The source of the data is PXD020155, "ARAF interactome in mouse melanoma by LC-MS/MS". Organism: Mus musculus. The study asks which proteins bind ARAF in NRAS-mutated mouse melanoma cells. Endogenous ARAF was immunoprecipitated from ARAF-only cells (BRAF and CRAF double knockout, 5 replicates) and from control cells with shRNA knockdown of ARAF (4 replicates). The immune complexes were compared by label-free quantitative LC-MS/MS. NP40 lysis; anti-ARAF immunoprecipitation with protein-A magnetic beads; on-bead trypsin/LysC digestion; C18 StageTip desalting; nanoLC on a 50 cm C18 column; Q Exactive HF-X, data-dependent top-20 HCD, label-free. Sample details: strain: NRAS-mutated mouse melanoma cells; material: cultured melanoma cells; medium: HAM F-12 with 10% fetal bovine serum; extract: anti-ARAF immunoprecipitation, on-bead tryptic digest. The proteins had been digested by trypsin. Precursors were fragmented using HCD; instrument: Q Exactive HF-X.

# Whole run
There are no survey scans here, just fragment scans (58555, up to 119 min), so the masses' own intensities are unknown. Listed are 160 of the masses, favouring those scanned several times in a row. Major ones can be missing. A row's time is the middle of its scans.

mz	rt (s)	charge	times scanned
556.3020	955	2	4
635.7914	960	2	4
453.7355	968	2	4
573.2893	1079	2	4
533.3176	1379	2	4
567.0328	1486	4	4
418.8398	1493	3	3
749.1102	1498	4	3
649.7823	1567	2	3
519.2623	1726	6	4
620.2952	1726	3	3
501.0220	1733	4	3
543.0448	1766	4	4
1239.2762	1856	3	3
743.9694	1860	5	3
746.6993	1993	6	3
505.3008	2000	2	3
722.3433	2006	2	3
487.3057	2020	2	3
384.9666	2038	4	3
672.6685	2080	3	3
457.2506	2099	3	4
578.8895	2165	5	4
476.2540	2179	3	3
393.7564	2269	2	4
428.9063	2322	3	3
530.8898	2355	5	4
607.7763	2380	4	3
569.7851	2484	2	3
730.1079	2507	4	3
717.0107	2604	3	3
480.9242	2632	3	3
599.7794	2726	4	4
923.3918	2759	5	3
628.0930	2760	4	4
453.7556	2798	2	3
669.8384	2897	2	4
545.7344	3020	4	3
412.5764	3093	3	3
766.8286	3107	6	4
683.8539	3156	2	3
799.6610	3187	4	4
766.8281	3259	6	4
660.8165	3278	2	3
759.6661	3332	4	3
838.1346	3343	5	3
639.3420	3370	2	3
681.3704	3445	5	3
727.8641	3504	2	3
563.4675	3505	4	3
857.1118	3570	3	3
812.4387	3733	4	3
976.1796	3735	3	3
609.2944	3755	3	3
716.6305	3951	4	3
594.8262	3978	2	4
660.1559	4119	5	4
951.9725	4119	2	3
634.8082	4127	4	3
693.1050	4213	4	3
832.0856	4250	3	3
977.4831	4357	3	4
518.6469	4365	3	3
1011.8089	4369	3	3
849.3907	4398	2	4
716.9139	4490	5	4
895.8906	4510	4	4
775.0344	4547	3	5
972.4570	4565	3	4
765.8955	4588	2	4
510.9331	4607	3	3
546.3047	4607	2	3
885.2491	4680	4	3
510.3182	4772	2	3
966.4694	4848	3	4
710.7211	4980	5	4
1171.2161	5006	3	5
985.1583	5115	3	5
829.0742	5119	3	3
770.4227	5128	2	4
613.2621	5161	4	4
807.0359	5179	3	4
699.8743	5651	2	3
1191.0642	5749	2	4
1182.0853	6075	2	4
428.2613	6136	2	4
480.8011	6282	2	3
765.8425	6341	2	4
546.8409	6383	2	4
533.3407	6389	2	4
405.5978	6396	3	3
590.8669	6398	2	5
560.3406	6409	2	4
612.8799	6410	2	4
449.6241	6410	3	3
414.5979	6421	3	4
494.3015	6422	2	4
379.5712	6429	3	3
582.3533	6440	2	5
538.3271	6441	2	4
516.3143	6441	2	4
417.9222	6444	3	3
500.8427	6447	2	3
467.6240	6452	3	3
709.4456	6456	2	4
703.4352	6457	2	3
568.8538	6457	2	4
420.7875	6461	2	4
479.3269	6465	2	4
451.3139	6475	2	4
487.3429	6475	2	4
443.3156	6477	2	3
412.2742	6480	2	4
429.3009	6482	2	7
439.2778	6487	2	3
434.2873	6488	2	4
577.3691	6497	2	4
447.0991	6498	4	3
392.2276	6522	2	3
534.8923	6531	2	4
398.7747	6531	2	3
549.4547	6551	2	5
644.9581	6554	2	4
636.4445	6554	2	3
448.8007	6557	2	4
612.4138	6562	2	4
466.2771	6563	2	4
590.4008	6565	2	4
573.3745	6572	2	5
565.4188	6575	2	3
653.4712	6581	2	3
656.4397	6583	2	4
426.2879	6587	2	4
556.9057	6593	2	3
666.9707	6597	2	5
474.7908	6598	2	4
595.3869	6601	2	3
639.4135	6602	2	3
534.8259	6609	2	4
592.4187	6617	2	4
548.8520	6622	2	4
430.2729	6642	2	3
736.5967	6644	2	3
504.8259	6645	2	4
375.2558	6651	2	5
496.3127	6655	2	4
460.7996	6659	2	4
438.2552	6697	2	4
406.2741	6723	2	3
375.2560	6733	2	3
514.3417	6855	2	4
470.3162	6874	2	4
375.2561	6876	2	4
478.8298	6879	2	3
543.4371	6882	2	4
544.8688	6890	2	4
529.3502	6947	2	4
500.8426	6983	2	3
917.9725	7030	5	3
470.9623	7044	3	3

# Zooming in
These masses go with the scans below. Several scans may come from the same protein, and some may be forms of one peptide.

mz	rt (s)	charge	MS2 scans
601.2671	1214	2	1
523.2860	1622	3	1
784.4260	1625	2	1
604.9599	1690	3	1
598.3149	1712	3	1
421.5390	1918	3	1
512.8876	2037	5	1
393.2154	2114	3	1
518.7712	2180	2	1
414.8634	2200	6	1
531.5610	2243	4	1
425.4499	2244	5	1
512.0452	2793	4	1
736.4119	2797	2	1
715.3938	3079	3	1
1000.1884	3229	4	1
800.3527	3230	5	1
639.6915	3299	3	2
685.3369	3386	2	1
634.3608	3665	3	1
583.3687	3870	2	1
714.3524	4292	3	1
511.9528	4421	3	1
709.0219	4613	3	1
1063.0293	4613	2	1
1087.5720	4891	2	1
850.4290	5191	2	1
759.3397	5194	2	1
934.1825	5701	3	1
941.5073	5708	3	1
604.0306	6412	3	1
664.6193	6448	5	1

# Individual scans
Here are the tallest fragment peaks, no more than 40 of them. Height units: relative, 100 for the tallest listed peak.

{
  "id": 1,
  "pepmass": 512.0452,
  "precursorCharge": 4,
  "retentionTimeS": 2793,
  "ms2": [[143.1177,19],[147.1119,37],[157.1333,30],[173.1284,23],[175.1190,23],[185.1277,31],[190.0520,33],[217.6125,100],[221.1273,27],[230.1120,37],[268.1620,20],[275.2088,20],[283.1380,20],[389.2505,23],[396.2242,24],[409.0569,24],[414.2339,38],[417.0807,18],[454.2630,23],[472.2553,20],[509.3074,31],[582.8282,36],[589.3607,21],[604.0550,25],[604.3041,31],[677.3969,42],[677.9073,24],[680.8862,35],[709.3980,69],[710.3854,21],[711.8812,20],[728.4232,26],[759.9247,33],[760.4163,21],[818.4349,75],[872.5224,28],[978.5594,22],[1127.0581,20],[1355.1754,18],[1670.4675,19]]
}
ID: LATQLTGPVM[Oxidation]PIRNVYKK (99%)
Protein: Large ribosomal subunit protein eL13 (Rpl13, P47963)
Identified fragments: {"147.1119": "y1", "275.2088": "y2", "509.3074": "y8++", "582.8282": "y9++", "680.8862": "y11++", "454.2630": "y11+++", "709.3980": "y12++", "759.9247": "y13++", "185.1277": "b2", "414.2339": "b4", "677.3969": "y12-CH4SO++", "268.1620": "b3-H2O", "396.2242": "b4-H2O", "157.1333": "a2"}

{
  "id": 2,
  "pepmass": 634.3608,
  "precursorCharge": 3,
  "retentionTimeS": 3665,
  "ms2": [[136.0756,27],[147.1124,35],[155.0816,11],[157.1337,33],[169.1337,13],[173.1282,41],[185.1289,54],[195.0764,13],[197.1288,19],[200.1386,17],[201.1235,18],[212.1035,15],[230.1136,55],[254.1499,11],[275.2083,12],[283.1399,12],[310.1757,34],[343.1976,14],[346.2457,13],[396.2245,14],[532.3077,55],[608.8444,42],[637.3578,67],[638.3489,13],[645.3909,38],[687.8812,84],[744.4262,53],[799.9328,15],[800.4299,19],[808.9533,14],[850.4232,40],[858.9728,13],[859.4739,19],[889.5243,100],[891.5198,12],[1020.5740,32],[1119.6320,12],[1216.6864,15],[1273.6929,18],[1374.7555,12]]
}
Compared with scan 1, the neutral mass is about 144.09 Da lighter. Recurring here: that scan's b2 and y1. Moved by the same mass, divided by the ion's charge: that scan's y11++ to 608.8444 (y10++ here), y12++ to 637.3578 (y11++ here), y13++ to 687.8812 (y12++ here).
ID: LATQLTGPVMPIRNVYK (99%)
Protein: Large ribosomal subunit protein eL13 (Rpl13, P47963)
Identified fragments: {"147.1124": "y1", "310.1757": "y2", "889.5243": "y7", "1020.5740": "y8", "1119.6320": "y9", "1216.6864": "y10", "608.8444": "y10++", "637.3578": "y11++", "1374.7555": "y12", "687.8812": "y12++", "744.4262": "y13++", "858.9728": "y15++", "185.1289": "b2", "799.9328": "y14-NH3++", "396.2245": "b4-H2O", "157.1337": "a2", "155.0816": "GP internal", "169.1337": "PV-CO internal", "197.1288": "PV internal", "212.1035": "TQ-H2O internal", "230.1136": "TQ internal", "254.1499": "GPV internal", "343.1976": "TQL internal", "136.0756": "immonium Y", "800.4299": "y14-NH3++ M+1", "859.4739": "y15++ M+1"}

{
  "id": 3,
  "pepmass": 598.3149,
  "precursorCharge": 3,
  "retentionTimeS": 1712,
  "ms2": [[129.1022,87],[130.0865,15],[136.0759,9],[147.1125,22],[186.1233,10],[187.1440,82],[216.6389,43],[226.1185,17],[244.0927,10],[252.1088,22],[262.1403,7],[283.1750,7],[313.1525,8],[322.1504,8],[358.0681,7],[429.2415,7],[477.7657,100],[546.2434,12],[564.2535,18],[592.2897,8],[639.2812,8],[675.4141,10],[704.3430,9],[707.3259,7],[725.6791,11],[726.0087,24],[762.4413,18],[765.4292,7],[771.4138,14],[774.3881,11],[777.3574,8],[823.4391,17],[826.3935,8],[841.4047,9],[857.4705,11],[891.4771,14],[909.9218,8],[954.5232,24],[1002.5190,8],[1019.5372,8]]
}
ID: HNPQSPLQESSATLKR (90%)
Protein: Protein deacetylase HDAC6 (Hdac6, Q9Z2V5)
Identified fragments: {"675.4141": "y6", "762.4413": "y7", "891.4771": "y8", "1019.5372": "y9", "771.4138": "y14++", "252.1088": "b2", "564.2535": "b5", "774.3881": "b7", "1002.5190": "y9-NH3", "546.2434": "b5-H2O", "322.1504": "b6-H2O++"}

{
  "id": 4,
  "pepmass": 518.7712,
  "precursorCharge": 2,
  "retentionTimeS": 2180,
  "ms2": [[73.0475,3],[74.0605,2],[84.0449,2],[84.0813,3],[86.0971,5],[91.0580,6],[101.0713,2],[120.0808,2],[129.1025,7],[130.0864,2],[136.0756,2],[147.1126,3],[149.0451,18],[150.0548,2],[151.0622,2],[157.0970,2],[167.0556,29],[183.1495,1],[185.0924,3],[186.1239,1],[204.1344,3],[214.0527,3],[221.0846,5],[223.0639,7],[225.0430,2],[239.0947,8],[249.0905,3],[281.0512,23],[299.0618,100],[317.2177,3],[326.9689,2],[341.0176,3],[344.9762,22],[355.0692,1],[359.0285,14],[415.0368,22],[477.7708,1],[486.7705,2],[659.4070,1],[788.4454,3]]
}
ID: TM[Oxidation]ETLQLGK (90%)
Protein: Selenocysteine insertion sequence-binding protein 2-like (Secisbp2l, Q6A098)
Identified fragments: {"147.1126": "y1", "204.1344": "y2", "317.2177": "y3", "659.4070": "y6", "788.4454": "y7", "249.0905": "b2", "129.1025": "y1-H2O", "130.0864": "y1-NH3", "186.1239": "y2-H2O", "185.0924": "b2-CH4SO", "74.0605": "a1", "486.7705": "precursor-CH4SO++", "84.0449": "immonium E-H2O", "84.0813": "immonium K-NH3", "86.0971": "immonium L/I", "101.0713": "immonium Q"}

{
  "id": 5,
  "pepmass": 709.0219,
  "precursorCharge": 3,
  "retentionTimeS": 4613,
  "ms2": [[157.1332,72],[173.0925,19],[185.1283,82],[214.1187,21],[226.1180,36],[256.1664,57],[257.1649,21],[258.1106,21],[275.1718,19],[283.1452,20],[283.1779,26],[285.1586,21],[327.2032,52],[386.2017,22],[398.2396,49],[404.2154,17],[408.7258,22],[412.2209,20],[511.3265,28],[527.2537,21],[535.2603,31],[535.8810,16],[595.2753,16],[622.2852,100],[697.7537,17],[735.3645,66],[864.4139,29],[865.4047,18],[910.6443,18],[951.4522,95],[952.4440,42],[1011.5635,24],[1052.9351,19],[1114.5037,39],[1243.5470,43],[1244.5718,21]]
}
ID: ALAAALATAQEYSEISMEQK (99%)
Protein: a variant or close relative of Selenocysteine insertion sequence-binding protein 2-like (Secisbp2l, Q6A098)
Identified fragments: {"275.1718": "y2", "404.2154": "y3", "535.2603": "y4", "622.2852": "y5", "735.3645": "y6", "864.4139": "y7", "951.4522": "y8", "1114.5037": "y9", "1243.5470": "y10", "185.1283": "b2", "256.1664": "b3", "327.2032": "b4", "398.2396": "b5", "511.3265": "b6", "1011.5635": "b11", "386.2017": "y3-H2O", "157.1332": "a2", "173.0925": "AT internal", "214.1187": "AAA internal", "258.1106": "QE internal"}

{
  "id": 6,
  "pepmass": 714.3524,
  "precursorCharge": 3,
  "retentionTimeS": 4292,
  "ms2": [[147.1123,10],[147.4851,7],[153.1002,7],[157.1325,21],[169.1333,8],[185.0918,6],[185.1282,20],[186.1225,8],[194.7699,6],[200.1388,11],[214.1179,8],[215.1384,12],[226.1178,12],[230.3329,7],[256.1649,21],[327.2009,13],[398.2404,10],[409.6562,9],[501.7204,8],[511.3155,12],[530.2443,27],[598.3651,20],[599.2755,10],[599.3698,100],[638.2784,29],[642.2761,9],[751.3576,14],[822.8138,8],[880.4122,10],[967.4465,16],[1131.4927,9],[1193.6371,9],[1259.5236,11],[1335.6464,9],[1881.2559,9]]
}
Against scan 5, this peptide measures about 15.99 Da heavier. The peaks in common include that scan's b2, b3, b4, b5 and b6. Moved by the same mass: that scan's y5 to 638.2784, y6 to 751.3576, y7 to 880.4122, y8 to 967.4465, y10 to 1259.5236.
ID: ALAAALATAQEYSEISM[Oxidation]EQK (99%)
Protein: a variant or close relative of Selenocysteine insertion sequence-binding protein 2-like (Secisbp2l, Q6A098)
Identified fragments: {"147.1123": "y1", "638.2784": "y5", "751.3576": "y6", "880.4122": "y7", "967.4465": "y8", "1259.5236": "y10", "185.1282": "b2", "256.1649": "b3", "327.2009": "b4", "398.2404": "b5", "511.3155": "b6", "157.1325": "a2", "214.1179": "AAA internal"}

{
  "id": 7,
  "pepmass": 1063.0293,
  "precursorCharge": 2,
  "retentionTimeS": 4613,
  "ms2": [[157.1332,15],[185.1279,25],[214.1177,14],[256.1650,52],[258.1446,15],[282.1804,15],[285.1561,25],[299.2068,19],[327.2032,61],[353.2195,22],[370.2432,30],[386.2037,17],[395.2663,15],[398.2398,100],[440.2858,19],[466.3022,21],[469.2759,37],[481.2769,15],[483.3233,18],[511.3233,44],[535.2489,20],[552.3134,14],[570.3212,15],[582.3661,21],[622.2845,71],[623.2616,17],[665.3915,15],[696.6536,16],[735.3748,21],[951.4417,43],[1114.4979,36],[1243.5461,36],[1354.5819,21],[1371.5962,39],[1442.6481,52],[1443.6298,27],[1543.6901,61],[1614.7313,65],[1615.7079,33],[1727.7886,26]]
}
Same neutral mass as scan 5, in a different charge state and at about the same time. Recurring here: scan 5's b5, b6, y4, y5, y6, y8, y9 and y10.
ID: ALAAALATAQEYSEISMEQK (99%)
Protein: a variant or close relative of Selenocysteine insertion sequence-binding protein 2-like (Secisbp2l, Q6A098)
Identified fragments: {"535.2489": "y4", "622.2845": "y5", "735.3748": "y6", "951.4417": "y8", "1114.4979": "y9", "1243.5461": "y10", "1371.5962": "y11", "1442.6481": "y12", "1543.6901": "y13", "1614.7313": "y14", "1727.7886": "y15", "185.1279": "b2", "256.1650": "b3", "327.2032": "b4", "398.2398": "b5", "511.3233": "b6", "582.3661": "b7", "258.1446": "y2-NH3", "386.2037": "y3-H2O", "1354.5819": "y11-NH3", "665.3915": "b8-H2O", "157.1332": "a2", "299.2068": "a4", "370.2432": "a5", "214.1177": "AAA internal"}

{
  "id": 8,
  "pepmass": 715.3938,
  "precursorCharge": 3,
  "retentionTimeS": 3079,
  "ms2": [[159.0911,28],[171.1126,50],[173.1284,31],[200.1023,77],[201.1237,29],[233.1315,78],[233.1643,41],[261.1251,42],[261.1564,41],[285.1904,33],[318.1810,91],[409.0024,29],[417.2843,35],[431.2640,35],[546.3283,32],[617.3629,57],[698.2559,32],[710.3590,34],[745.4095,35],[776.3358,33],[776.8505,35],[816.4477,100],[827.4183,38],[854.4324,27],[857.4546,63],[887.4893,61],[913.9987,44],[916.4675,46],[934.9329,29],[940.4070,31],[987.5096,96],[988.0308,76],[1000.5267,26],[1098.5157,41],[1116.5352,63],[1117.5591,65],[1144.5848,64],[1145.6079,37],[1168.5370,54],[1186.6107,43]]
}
ID: AVFLAAQKEADLAAQAEAAKK (99%)
Protein: Large ribosomal subunit protein uL11m (Mrpl11, Q9CQF0)
Identified fragments: {"417.2843": "y4", "546.3283": "y5", "617.3629": "y6", "745.4095": "y7", "816.4477": "y8", "887.4893": "y9", "857.4546": "y17++", "913.9987": "y18++", "171.1126": "b2", "318.1810": "b3", "431.2640": "b4", "1144.5848": "b11"}

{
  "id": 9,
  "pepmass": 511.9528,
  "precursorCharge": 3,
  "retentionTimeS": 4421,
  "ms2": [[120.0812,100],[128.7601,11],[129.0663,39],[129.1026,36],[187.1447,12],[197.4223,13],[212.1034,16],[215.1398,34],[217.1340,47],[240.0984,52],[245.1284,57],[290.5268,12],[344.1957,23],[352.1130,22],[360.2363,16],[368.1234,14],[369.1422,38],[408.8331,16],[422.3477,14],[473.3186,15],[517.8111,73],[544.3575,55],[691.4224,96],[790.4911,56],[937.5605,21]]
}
ID: EQEIPFVFALGRK (99%)
Protein: Selenocysteine insertion sequence-binding protein 2-like (Secisbp2l, Q6A098)
Identified fragments: {"360.2363": "y3", "473.3186": "y4", "544.3575": "y5", "691.4224": "y6", "790.4911": "y7", "937.5605": "y8", "517.8111": "y9++", "129.1026": "y1-H2O", "240.0984": "b2-H2O", "369.1422": "b3-H2O", "217.1340": "PF-CO internal", "245.1284": "PF internal", "344.1957": "PFV internal", "120.0812": "immonium F"}

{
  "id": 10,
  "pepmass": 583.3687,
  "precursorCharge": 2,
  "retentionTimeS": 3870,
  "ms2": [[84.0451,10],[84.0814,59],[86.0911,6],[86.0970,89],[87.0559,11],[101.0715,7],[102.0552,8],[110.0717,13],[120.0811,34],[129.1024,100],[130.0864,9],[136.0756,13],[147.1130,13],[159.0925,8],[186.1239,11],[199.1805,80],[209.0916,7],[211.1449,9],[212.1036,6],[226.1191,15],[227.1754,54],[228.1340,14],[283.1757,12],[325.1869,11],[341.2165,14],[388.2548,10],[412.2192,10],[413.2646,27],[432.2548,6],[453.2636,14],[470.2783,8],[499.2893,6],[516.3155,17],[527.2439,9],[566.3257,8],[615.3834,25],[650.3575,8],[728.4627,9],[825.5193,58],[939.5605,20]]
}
ID: LLNPLVQQLK (99%)
Protein: Serine/threonine-protein kinase WNK2 (Wnk2, Q3UH66)
Identified fragments: {"147.1130": "y1", "388.2548": "y3", "516.3155": "y4", "615.3834": "y5", "728.4627": "y6", "825.5193": "y7", "413.2646": "y7++", "939.5605": "y8", "227.1754": "b2", "341.2165": "b3", "129.1024": "y1-H2O", "130.0864": "y1-NH3", "499.2893": "y4-NH3", "199.1805": "a2", "211.1449": "PL internal", "212.1036": "NP internal", "228.1340": "LN internal", "325.1869": "LNP internal", "566.3257": "PLVQQ internal", "84.0451": "immonium Q-NH3", "84.0814": "immonium K-NH3", "86.0970": "immonium L/I", "87.0559": "immonium N", "101.0715": "immonium Q"}

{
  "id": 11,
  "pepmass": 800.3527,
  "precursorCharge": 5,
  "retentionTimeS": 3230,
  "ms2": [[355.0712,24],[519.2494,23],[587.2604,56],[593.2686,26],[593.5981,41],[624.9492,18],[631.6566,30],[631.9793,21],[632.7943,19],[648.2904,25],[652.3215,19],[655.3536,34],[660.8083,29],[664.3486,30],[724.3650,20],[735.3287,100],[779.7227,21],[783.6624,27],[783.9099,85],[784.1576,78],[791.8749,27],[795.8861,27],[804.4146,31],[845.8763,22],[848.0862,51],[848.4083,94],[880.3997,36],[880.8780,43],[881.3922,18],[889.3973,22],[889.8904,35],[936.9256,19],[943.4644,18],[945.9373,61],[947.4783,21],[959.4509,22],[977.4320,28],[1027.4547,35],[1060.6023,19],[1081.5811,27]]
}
ID: HLNSTQSHRSDPNSESLYFEDEDGFQELSENGNSK (60%)
Protein: Selenocysteine insertion sequence-binding protein 2-like (Secisbp2l, Q6A098), if the peptide is right
Identified fragments: {"519.2494": "y5", "648.2904": "y6", "735.3287": "y7", "848.4083": "y8", "845.8763": "b15++", "889.3973": "b16++", "593.2686": "b16+++", "945.9373": "b17++", "1027.4547": "b18++", "959.4509": "y9-H2O", "880.3997": "b16-H2O++", "880.8780": "b16-NH3++", "936.9256": "b17-H2O++", "593.5981": "b16+++ M+1"}

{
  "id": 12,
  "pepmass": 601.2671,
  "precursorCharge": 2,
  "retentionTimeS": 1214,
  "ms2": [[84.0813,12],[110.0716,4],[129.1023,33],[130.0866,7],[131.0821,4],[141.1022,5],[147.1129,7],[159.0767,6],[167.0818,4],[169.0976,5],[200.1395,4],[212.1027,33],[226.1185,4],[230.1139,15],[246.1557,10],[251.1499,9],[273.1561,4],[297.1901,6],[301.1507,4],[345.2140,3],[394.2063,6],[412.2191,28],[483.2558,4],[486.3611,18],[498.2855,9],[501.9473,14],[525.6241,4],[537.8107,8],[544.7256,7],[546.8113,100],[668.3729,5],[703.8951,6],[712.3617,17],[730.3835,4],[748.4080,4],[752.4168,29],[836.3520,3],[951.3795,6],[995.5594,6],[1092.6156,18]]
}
ID: LHDMEASGDAR (90%)
Protein: Serine/threonine-protein kinase WNK2 (Wnk2, Q3UH66)
Identified fragments: {"246.1557": "y2", "836.3520": "y8", "951.3795": "y9", "544.7256": "y10++", "251.1499": "b2", "110.0716": "immonium H"}
Apparently also in the isolation window: ASAAPAKDPPARTAPGPTK (3+, m/z 602.00): y1 147.1129, b2 159.0767, b3 230.1139, b4 301.1507, y3 345.2140, b8 712.3617, y10 995.5594, y11 1092.6156

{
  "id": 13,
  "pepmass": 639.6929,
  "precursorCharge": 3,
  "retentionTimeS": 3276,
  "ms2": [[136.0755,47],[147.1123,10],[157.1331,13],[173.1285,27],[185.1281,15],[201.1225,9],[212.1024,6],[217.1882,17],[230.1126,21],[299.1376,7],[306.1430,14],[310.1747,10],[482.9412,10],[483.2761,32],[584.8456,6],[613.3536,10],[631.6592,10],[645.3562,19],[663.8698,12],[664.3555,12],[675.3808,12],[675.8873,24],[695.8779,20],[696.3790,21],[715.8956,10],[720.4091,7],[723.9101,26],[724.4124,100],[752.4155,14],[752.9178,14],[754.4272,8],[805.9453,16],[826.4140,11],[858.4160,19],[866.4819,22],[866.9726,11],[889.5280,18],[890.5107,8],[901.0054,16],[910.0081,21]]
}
Relative to scan 2, this peptide measures about 16.00 Da heavier. Shared peaks include scan 2's b2, y1, y2 and y7. Shifted by that mass, divided by the ion's charge: that scan's y11++ to 645.3562, y12++ to 695.8779, y13++ to 752.4155, y15++ to 866.9726.
ID: LATQLTGPVM[Oxidation]PIRNVYK (90%)
Protein: Large ribosomal subunit protein eL13 (Rpl13, P47963)
Identified fragments: {"147.1123": "y1", "310.1747": "y2", "889.5280": "y7", "645.3562": "y11++", "695.8779": "y12++", "752.4155": "y13++", "866.9726": "y15++", "185.1281": "b2", "613.3536": "y11-CH4SO++", "157.1331": "a2", "136.0755": "immonium Y", "696.3790": "y12++ M+1", "752.9178": "y13++ M+1"}

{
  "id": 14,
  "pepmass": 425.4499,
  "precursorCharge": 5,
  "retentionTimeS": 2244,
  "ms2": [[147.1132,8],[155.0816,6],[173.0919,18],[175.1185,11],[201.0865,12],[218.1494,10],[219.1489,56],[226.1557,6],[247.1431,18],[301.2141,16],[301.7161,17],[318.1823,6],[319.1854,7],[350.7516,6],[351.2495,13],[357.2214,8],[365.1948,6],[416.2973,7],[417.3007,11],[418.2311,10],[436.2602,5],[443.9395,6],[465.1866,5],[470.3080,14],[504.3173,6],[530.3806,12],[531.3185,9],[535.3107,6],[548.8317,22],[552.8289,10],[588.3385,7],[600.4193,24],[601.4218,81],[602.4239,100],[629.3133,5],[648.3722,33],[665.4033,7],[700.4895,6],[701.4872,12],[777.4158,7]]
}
ID: NGNRGPVVPKPQLLQQHIK (60%)
Protein: Selenocysteine insertion sequence-binding protein 2-like (Secisbp2l, Q6A098), if the peptide is right
Identified fragments: {"147.1132": "y1", "552.8289": "y9++", "665.4033": "y11++", "443.9395": "y11+++"}

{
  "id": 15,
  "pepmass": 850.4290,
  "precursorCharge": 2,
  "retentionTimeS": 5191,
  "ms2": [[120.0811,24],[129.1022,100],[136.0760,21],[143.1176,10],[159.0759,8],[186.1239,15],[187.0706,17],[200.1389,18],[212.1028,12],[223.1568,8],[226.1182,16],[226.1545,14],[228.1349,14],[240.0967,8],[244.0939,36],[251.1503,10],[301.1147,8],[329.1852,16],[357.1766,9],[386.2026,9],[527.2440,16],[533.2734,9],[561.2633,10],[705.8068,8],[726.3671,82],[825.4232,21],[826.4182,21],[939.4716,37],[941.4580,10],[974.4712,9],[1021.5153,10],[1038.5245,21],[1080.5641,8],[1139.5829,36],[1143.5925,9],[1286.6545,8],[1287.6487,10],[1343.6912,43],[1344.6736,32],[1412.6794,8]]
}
ID: DAGIGFTVNVPWNGPR (99%)
Protein: Protein deacetylase HDAC6 (Hdac6, Q9Z2V5)
Identified fragments: {"726.3671": "y6", "825.4232": "y7", "939.4716": "y8", "1139.5829": "y10", "1286.6545": "y11", "1343.6912": "y12", "187.0706": "b2", "244.0939": "b3", "357.1766": "b4", "561.2633": "b6", "1021.5153": "y9-NH3", "159.0759": "a2", "533.2734": "a6", "228.1349": "GIG internal", "120.0811": "immonium F", "1287.6487": "y11 M+1"}

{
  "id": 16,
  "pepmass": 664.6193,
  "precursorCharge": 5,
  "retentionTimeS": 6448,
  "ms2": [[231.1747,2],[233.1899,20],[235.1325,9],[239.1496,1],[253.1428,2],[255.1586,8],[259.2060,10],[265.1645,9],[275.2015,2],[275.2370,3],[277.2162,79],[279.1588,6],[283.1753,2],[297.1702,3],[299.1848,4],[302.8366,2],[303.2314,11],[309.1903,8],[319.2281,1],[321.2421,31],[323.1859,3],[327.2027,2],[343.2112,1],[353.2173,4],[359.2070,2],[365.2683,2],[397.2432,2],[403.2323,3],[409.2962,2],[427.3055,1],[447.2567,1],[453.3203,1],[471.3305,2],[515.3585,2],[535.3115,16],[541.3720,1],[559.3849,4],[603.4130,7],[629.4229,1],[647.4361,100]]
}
ID: unidentified

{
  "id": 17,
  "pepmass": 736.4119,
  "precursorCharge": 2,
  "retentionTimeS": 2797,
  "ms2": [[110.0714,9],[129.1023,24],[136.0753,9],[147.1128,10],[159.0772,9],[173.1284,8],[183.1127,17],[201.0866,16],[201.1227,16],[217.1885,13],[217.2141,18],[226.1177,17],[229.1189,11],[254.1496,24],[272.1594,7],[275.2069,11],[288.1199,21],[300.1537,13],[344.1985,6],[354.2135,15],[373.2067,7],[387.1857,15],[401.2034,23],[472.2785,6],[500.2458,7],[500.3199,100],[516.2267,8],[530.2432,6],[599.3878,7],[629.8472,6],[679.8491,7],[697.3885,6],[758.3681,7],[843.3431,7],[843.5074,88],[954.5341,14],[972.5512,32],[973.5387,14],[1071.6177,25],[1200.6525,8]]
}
ID: LSAEVEPFVPQKK (99%)
Protein: Selenocysteine insertion sequence-binding protein 2-like (Secisbp2l, Q6A098)
Identified fragments: {"147.1128": "y1", "275.2069": "y2", "500.3199": "y4", "599.3878": "y5", "843.5074": "y7", "972.5512": "y8", "1071.6177": "y9", "1200.6525": "y10", "201.1227": "b2", "272.1594": "b3", "401.2034": "b4", "129.1023": "y1-H2O", "954.5341": "y8-H2O", "183.1127": "b2-H2O", "254.1496": "b3-H2O", "173.1284": "a2", "373.2067": "a4", "159.0772": "SA internal", "201.0866": "AE internal", "226.1177": "PQ internal", "229.1189": "EV internal", "288.1199": "SAE internal", "300.1537": "AEV internal", "344.1985": "PFV internal", "354.2135": "PQK internal", "387.1857": "SAEV internal"}

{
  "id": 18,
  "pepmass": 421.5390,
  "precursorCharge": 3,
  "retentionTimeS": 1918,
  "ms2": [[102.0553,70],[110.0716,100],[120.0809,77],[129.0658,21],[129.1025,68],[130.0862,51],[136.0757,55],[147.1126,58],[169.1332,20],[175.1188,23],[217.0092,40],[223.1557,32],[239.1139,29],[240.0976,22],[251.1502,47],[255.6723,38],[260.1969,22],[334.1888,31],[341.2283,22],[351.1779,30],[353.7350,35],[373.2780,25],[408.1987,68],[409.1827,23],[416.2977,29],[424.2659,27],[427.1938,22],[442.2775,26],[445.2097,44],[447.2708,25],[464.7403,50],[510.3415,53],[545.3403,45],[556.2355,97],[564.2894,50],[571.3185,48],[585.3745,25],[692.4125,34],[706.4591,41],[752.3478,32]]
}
ID: NGYLGGHGFNAR (90%)
Protein: Partitioning defective 3 homolog (Pard3, Q99NH2)
Identified fragments: {"175.1188": "y1", "564.2894": "y5", "351.1779": "y6++", "408.1987": "y8++", "464.7403": "y9++", "110.0716": "immonium H", "120.0809": "immonium F", "136.0757": "immonium Y"}
Apparently also in the isolation window: RLATEFELRK (3+, m/z 421.58): y1 147.1126, b3 341.2283, y3 416.2977, b4 442.2775, y4 545.3403, b5 571.3185, y5 692.4125

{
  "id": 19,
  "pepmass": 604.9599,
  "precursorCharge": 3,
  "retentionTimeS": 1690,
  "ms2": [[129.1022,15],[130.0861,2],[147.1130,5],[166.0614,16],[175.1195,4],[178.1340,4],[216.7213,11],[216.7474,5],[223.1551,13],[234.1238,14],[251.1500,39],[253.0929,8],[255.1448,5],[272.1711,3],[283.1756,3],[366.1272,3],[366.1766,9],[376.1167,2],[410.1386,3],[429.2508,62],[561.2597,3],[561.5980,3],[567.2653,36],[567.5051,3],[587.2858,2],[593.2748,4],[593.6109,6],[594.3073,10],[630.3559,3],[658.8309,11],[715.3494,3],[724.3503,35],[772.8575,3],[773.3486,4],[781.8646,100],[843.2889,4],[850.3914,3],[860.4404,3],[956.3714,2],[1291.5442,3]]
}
ID: LHDMEASGDARATSVPR (99%)
Protein: Serine/threonine-protein kinase WNK2 (Wnk2, Q3UH66)
Identified fragments: {"175.1195": "y1", "272.1711": "y2", "630.3559": "y6", "429.2508": "y8++", "594.3073": "y12++", "658.8309": "y13++", "724.3503": "y14++", "781.8646": "y15++", "850.3914": "y16++", "567.2653": "y16+++", "251.1500": "b2", "366.1766": "b3", "956.3714": "b9", "255.1448": "y2-NH3", "715.3494": "y14-H2O++", "772.8575": "y15-H2O++", "773.3486": "y15-NH3++", "223.1551": "a2", "253.0929": "HD internal", "376.1167": "DME internal"}

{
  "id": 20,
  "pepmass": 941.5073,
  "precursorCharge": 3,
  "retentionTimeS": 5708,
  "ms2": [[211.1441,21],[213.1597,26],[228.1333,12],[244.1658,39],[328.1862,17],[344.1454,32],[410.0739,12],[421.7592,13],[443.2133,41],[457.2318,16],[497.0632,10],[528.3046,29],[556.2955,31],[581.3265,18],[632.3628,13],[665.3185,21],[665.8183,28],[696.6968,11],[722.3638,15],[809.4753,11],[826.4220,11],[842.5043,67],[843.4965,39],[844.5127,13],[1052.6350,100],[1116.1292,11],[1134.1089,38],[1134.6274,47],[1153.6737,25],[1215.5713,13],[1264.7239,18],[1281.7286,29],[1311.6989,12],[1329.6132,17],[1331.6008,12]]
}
ID: VLDDLPENSPINIVQTPIPITTSVPK, carrying a sodium ion in place of a proton (+21.982 Da) at an undetermined site (40%)
Protein: Selenocysteine insertion sequence-binding protein 2-like (Secisbp2l, Q6A098), if the peptide is right
Identified fragments: {"244.1658": "y2", "632.3628": "y6", "842.5043": "y8", "421.7592": "y8++", "1052.6350": "y10", "1153.6737": "y11", "1281.7286": "y12", "1134.1089": "y21++", "213.1597": "b2", "328.1862": "b3", "443.2133": "b4", "556.2955": "b5", "1215.5713": "b11", "1329.6132": "b12", "1264.7239": "y12-NH3", "528.3046": "a5", "211.1441": "LP internal", "228.1333": "IN internal", "344.1454": "LDD internal", "457.2318": "LDDL internal"}

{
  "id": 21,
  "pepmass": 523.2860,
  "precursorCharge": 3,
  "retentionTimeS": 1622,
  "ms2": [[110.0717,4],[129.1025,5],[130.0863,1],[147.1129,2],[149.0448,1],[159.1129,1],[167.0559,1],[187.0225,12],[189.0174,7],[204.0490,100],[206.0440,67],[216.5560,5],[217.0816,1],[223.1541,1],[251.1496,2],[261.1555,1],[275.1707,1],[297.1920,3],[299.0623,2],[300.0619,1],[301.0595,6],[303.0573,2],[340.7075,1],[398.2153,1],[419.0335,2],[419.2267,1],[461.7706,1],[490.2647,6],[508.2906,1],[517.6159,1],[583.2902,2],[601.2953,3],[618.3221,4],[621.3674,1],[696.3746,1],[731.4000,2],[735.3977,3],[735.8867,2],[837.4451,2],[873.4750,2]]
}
ID: HLKEISELQSQQK (90%)
Protein: Serine/threonine-protein kinase WNK2 (Wnk2, Q3UH66)
Identified fragments: {"147.1129": "y1", "275.1707": "y2", "490.2647": "y4", "618.3221": "y5", "731.4000": "y6", "251.1496": "b2", "508.2906": "b4", "621.3674": "b5", "837.4451": "b7", "419.2267": "b7++", "129.1025": "y1-H2O", "130.0863": "y1-NH3", "601.2953": "y5-NH3", "223.1541": "a2", "517.6159": "precursor-NH3+++", "110.0717": "immonium H"}

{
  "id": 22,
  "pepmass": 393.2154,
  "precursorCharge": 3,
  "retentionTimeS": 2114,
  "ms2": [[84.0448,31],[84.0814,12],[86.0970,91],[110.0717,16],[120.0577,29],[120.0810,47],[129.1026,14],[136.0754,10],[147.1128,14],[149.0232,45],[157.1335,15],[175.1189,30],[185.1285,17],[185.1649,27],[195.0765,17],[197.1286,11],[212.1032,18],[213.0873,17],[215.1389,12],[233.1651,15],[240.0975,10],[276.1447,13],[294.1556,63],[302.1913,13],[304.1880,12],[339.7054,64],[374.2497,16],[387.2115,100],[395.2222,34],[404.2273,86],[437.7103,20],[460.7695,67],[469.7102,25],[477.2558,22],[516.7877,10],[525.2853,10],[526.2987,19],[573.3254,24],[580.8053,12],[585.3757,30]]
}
ID: QEIEALYRR (99%)
Protein: Serine/threonine-protein kinase WNK2 (Wnk2, Q3UH66)
Identified fragments: {"175.1189": "y1", "304.1880": "y4++", "339.7054": "y5++", "404.2273": "y6++", "460.7695": "y7++", "525.2853": "y8++", "477.2558": "y3-NH3", "395.2222": "y6-H2O++", "240.0975": "b2-H2O", "387.2115": "precursor-H2O+++", "157.1335": "AL-CO internal", "185.1285": "AL internal", "84.0448": "immonium E-H2O", "86.0970": "immonium L/I", "136.0754": "immonium Y"}

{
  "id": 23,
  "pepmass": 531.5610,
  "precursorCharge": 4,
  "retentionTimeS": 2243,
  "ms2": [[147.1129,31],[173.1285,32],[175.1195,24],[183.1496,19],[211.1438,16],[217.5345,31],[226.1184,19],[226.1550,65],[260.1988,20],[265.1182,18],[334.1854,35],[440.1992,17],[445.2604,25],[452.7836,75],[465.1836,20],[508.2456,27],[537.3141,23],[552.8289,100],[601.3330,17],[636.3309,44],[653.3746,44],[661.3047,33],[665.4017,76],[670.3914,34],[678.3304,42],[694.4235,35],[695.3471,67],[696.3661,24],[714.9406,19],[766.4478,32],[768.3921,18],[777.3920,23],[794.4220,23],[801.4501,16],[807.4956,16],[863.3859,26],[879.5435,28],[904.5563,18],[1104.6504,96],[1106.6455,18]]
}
ID: NGNRGPVVPKPQLLQQHIK (99%)
Protein: Selenocysteine insertion sequence-binding protein 2-like (Secisbp2l, Q6A098)
Identified fragments: {"147.1129": "y1", "260.1988": "y2", "653.3746": "y5", "766.4478": "y6", "879.5435": "y7", "1104.6504": "y9", "552.8289": "y9++", "665.4017": "y11++", "714.9406": "y12++", "670.3914": "y18+++", "695.3471": "b7", "794.4220": "b8", "678.3304": "b7-NH3", "777.3920": "b8-NH3", "226.1184": "PQ internal", "226.1550": "PK internal"}

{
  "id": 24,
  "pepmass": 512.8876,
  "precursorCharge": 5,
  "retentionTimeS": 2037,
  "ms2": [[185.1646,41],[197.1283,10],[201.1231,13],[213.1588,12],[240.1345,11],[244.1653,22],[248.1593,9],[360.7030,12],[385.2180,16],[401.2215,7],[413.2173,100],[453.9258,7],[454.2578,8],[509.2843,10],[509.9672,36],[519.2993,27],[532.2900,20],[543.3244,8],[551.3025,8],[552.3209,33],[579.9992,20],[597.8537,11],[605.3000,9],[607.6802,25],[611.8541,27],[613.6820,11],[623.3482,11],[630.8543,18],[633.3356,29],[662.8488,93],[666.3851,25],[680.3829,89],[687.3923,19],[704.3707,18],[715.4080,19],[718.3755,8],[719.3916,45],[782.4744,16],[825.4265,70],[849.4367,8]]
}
ID: ARQITNTRPLAHPVVTTATFHTK (90%)
Protein: Selenocysteine insertion sequence-binding protein 2-like (Secisbp2l, Q6A098)
Identified fragments: {"248.1593": "y2", "385.2180": "y3", "532.2900": "y4", "633.3356": "y5", "704.3707": "y6", "401.2215": "y11+++", "611.8541": "b11++", "680.3829": "b12++", "453.9258": "b12+++", "519.2993": "b14+++", "552.3209": "b15+++", "509.2843": "precursor-H2O^5", "454.2578": "b12+++ M+1"}

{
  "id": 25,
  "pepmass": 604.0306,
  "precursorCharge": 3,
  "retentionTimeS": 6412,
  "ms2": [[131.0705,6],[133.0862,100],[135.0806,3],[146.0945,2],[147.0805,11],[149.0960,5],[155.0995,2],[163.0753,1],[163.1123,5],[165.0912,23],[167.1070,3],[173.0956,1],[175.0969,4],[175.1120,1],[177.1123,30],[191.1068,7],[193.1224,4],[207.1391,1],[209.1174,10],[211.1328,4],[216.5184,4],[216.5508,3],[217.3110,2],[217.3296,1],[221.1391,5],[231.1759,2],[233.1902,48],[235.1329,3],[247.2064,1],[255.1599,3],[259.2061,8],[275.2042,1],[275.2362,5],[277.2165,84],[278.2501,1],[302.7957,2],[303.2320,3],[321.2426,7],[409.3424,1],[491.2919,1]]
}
ID: unassigned

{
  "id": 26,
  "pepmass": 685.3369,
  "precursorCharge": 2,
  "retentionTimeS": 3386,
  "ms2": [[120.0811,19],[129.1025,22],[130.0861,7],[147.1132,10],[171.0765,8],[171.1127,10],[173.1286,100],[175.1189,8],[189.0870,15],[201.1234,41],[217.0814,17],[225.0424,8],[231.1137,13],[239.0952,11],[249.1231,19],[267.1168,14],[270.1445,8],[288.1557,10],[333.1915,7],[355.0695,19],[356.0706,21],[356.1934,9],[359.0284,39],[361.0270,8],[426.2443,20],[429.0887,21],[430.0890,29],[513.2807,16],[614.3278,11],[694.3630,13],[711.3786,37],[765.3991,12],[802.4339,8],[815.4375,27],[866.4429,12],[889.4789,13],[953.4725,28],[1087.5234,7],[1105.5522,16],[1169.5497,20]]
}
ID: SLSESTATM[Oxidation]LWK (99%)
Protein: Selenocysteine insertion sequence-binding protein 2-like (Secisbp2l, Q6A098)
Identified fragments: {"147.1132": "y1", "333.1915": "y2", "694.3630": "y5", "765.3991": "y6", "866.4429": "y7", "953.4725": "y8", "1169.5497": "y10", "201.1234": "b2", "288.1557": "b3", "129.1025": "y1-H2O", "130.0861": "y1-NH3", "889.4789": "y8-CH4SO", "1105.5522": "y10-CH4SO", "270.1445": "b3-H2O", "173.1286": "a2"}

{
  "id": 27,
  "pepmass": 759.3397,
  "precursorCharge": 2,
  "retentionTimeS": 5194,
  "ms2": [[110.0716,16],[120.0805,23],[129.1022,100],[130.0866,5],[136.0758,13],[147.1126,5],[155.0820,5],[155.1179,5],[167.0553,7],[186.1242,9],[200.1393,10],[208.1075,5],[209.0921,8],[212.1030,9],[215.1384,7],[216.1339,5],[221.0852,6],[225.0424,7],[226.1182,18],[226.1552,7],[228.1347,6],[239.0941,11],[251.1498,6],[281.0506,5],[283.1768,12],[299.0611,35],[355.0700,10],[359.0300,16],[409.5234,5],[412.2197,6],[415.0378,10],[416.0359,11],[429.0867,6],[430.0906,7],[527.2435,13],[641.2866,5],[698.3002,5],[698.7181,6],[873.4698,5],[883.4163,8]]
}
ID: no reliable match

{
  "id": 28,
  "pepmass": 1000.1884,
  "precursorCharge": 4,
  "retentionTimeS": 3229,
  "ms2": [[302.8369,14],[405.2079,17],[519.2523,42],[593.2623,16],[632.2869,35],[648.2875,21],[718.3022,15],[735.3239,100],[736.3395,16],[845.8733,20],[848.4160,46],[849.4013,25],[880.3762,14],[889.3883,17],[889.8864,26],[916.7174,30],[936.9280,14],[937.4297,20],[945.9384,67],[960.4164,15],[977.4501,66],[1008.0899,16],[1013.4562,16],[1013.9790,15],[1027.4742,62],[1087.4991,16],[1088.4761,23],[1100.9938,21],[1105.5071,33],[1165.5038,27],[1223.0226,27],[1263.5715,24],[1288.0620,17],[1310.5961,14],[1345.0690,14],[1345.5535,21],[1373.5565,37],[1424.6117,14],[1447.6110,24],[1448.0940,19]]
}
ID: HLNSTQSHRSDPNSESLYFEDEDGFQELSENGNSK (99%)
Protein: Selenocysteine insertion sequence-binding protein 2-like (Secisbp2l, Q6A098)
Identified fragments: {"405.2079": "y4", "519.2523": "y5", "648.2875": "y6", "735.3239": "y7", "848.4160": "y8", "977.4501": "y9", "1105.5071": "y10", "1424.6117": "y13", "1263.5715": "b11", "632.2869": "b11++", "845.8733": "b15++", "889.3883": "b16++", "593.2623": "b16+++", "945.9384": "b17++", "1027.4742": "b18++", "1100.9938": "b19++", "1165.5038": "b20++", "1223.0226": "b21++", "1345.0690": "b23++", "1373.5565": "b24++", "1088.4761": "b28+++", "718.3022": "y7-NH3", "960.4164": "y9-NH3", "1087.4991": "y10-H2O", "880.3762": "b16-H2O++", "936.9280": "b17-H2O++", "937.4297": "b17-NH3++", "889.8864": "b16++ M+1"}

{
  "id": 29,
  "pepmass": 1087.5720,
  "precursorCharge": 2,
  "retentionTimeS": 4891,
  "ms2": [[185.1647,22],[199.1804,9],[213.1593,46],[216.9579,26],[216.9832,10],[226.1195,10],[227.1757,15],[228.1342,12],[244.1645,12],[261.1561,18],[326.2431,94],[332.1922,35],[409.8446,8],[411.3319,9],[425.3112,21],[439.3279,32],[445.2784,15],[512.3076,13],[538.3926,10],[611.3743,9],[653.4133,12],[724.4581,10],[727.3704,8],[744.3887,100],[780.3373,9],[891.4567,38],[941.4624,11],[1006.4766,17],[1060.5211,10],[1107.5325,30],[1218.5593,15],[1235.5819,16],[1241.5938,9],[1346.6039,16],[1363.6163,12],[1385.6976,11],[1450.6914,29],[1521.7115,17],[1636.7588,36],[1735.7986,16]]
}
ID: IVLLVDASQQTDFPSDIANK (99%)
Protein: Selenocysteine insertion sequence-binding protein 2-like (Secisbp2l, Q6A098)
Identified fragments: {"261.1561": "y2", "332.1922": "y3", "445.2784": "y4", "744.3887": "y7", "891.4567": "y8", "1006.4766": "y9", "1107.5325": "y10", "1235.5819": "y11", "1450.6914": "y13", "1521.7115": "y14", "1636.7588": "y15", "1735.7986": "y16", "213.1593": "b2", "326.2431": "b3", "439.3279": "b4", "538.3926": "b5", "653.4133": "b6", "724.4581": "b7", "727.3704": "y7-NH3", "1218.5593": "y11-NH3", "1346.6039": "y12-NH3", "185.1647": "a2", "411.3319": "a4", "199.1804": "LL-CO internal", "227.1757": "LL internal", "425.3112": "VLLV internal"}

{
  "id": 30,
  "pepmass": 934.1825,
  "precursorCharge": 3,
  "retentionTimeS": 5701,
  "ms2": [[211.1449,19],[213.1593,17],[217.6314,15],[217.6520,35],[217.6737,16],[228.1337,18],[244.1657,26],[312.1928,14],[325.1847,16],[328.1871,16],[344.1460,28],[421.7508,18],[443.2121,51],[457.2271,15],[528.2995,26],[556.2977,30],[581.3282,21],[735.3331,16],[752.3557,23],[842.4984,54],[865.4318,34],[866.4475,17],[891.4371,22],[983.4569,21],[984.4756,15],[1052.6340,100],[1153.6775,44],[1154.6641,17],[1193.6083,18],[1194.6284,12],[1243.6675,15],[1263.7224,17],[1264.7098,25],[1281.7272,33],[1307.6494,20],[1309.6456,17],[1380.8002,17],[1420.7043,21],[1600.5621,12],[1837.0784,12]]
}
ID: VLDDLPENSPINIVQTPIPITTSVPK (99%)
Protein: Selenocysteine insertion sequence-binding protein 2-like (Secisbp2l, Q6A098)
Identified fragments: {"244.1657": "y2", "842.4984": "y8", "421.7508": "y8++", "1052.6340": "y10", "1153.6775": "y11", "1281.7272": "y12", "1380.8002": "y13", "213.1593": "b2", "328.1871": "b3", "443.2121": "b4", "556.2977": "b5", "983.4569": "b9", "1193.6083": "b11", "1307.6494": "b12", "1263.7224": "y12-H2O", "1264.7098": "y12-NH3", "528.2995": "a5", "211.1449": "LP internal", "228.1337": "IN internal", "312.1928": "TPI internal", "325.1847": "PIN internal", "344.1460": "LDD internal", "457.2271": "LDDL internal"}

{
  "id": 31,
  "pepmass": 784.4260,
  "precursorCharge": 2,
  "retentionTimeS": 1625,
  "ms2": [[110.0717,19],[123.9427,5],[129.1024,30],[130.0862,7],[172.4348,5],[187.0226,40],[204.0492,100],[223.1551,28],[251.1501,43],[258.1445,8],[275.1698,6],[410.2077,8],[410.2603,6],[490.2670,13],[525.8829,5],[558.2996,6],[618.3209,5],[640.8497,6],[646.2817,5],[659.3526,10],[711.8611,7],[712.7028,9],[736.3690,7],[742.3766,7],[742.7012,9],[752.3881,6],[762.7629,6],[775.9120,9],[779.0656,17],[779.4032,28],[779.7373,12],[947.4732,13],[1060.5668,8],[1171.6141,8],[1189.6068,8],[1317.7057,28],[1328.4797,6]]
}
The same neutral mass as scan 21, in a different charge state and at about the same time. Recurring here: that scan's b2, y2, y4 and y5.
ID: HLKEISELQSQQK (99%)
Protein: Serine/threonine-protein kinase WNK2 (Wnk2, Q3UH66)
Identified fragments: {"275.1698": "y2", "490.2670": "y4", "618.3209": "y5", "947.4732": "y8", "1060.5668": "y9", "1189.6068": "y10", "1317.7057": "y11", "659.3526": "y11++", "251.1501": "b2", "129.1024": "y1-H2O", "130.0862": "y1-NH3", "258.1445": "y2-NH3", "1171.6141": "y10-H2O", "223.1551": "a2", "775.9120": "precursor-NH3++", "110.0717": "immonium H"}

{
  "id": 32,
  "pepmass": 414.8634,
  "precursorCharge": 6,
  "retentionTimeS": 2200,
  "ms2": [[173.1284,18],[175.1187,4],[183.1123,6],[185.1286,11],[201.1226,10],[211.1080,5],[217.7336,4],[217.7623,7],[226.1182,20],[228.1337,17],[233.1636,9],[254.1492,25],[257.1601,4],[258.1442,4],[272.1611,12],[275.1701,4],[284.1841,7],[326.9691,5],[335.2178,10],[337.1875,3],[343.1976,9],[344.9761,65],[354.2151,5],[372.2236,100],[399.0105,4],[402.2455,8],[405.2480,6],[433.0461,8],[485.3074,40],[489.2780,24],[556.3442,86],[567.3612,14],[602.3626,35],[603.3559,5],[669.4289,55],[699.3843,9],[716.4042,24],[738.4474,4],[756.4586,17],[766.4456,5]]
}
ID: unidentified
Part of the spectrum fits: ASLALPQK (2+, m/z 414.25): b3 272.1611, y2 275.1701, b4 343.1976, y3 372.2236, y4 485.3074, y5 556.3442, y6 669.4289, y7 756.4586

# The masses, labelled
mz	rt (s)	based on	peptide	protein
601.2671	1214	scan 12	LHDMEASGDAR	Wnk2
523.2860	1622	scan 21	HLKEISELQSQQK	Wnk2
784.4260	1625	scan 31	HLKEISELQSQQK	Wnk2
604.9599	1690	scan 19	LHDMEASGDARATSVPR	Wnk2
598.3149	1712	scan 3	HNPQSPLQESSATLKR	Hdac6
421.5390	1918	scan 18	NGYLGGHGFNAR	Pard3
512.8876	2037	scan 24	ARQITNTRPLAHPVVTTATFHTK	Secisbp2l
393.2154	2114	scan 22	QEIEALYRR	Wnk2
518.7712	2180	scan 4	TM[Oxidation]ETLQLGK	Secisbp2l
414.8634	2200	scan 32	no label	-
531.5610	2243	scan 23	NGNRGPVVPKPQLLQQHIK	Secisbp2l
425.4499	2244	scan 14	NGNRGPVVPKPQLLQQHIK (uncertain)	Secisbp2l, if the peptide is right
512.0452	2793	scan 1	LATQLTGPVM[Oxidation]PIRNVYKK	Rpl13
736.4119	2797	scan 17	LSAEVEPFVPQKK	Secisbp2l
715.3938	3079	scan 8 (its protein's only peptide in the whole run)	AVFLAAQKEADLAAQAEAAKK	Mrpl11 (rests on one peptide)
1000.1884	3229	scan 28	HLNSTQSHRSDPNSESLYFEDEDGFQELSENGNSK	Secisbp2l
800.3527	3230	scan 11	HLNSTQSHRSDPNSESLYFEDEDGFQELSENGNSK (uncertain)	Secisbp2l, if the peptide is right
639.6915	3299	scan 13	LATQLTGPVM[Oxidation]PIRNVYK	Rpl13
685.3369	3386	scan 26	SLSESTATM[Oxidation]LWK	Secisbp2l
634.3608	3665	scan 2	LATQLTGPVMPIRNVYK	Rpl13
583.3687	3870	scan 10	LLNPLVQQLK	Wnk2
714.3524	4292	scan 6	ALAAALATAQEYSEISM[Oxidation]EQK	a variant or close relative of Secisbp2l
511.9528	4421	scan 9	EQEIPFVFALGRK	Secisbp2l
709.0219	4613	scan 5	ALAAALATAQEYSEISMEQK	a variant or close relative of Secisbp2l
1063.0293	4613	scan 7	ALAAALATAQEYSEISMEQK	a variant or close relative of Secisbp2l
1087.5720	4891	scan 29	IVLLVDASQQTDFPSDIANK	Secisbp2l
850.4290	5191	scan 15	DAGIGFTVNVPWNGPR	Hdac6
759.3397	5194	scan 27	no label	-
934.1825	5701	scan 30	VLDDLPENSPINIVQTPIPITTSVPK	Secisbp2l
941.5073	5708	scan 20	VLDDLPENSPINIVQTPIPITTSVPK, carrying a sodium ion in place of a proton (+21.982 Da) at an undetermined site (only a guess)	Secisbp2l, if the peptide is right
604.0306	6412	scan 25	no label	-
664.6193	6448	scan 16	no label	-

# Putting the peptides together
- Scans 1, 2 and 13: 2 peptides of Large ribosomal subunit protein eL13 (Rpl13, P47963). These scans cover residues 146-163 of its 211 residues.
- Scans 3 and 15: 2 peptides of Protein deacetylase HDAC6 (Hdac6, Q9Z2V5). These scans cover residues 17-32 and 693-708 of its 1149 residues.
- Scans 4, 5, 6, 7, 9, 17, 23, 24, 26, 28, 29 and 30: 10 peptides of Selenocysteine insertion sequence-binding protein 2-like (Secisbp2l, Q6A098) or of its close relatives. Scans 11, 14 and 20 may belong here too.
- Scans 10, 12, 19, 21, 22 and 31: 5 peptides of Serine/threonine-protein kinase WNK2 (Wnk2, Q3UH66). These scans cover residues 1849-1870, 1904-1913 and 2093-2109 of its 2149 residues.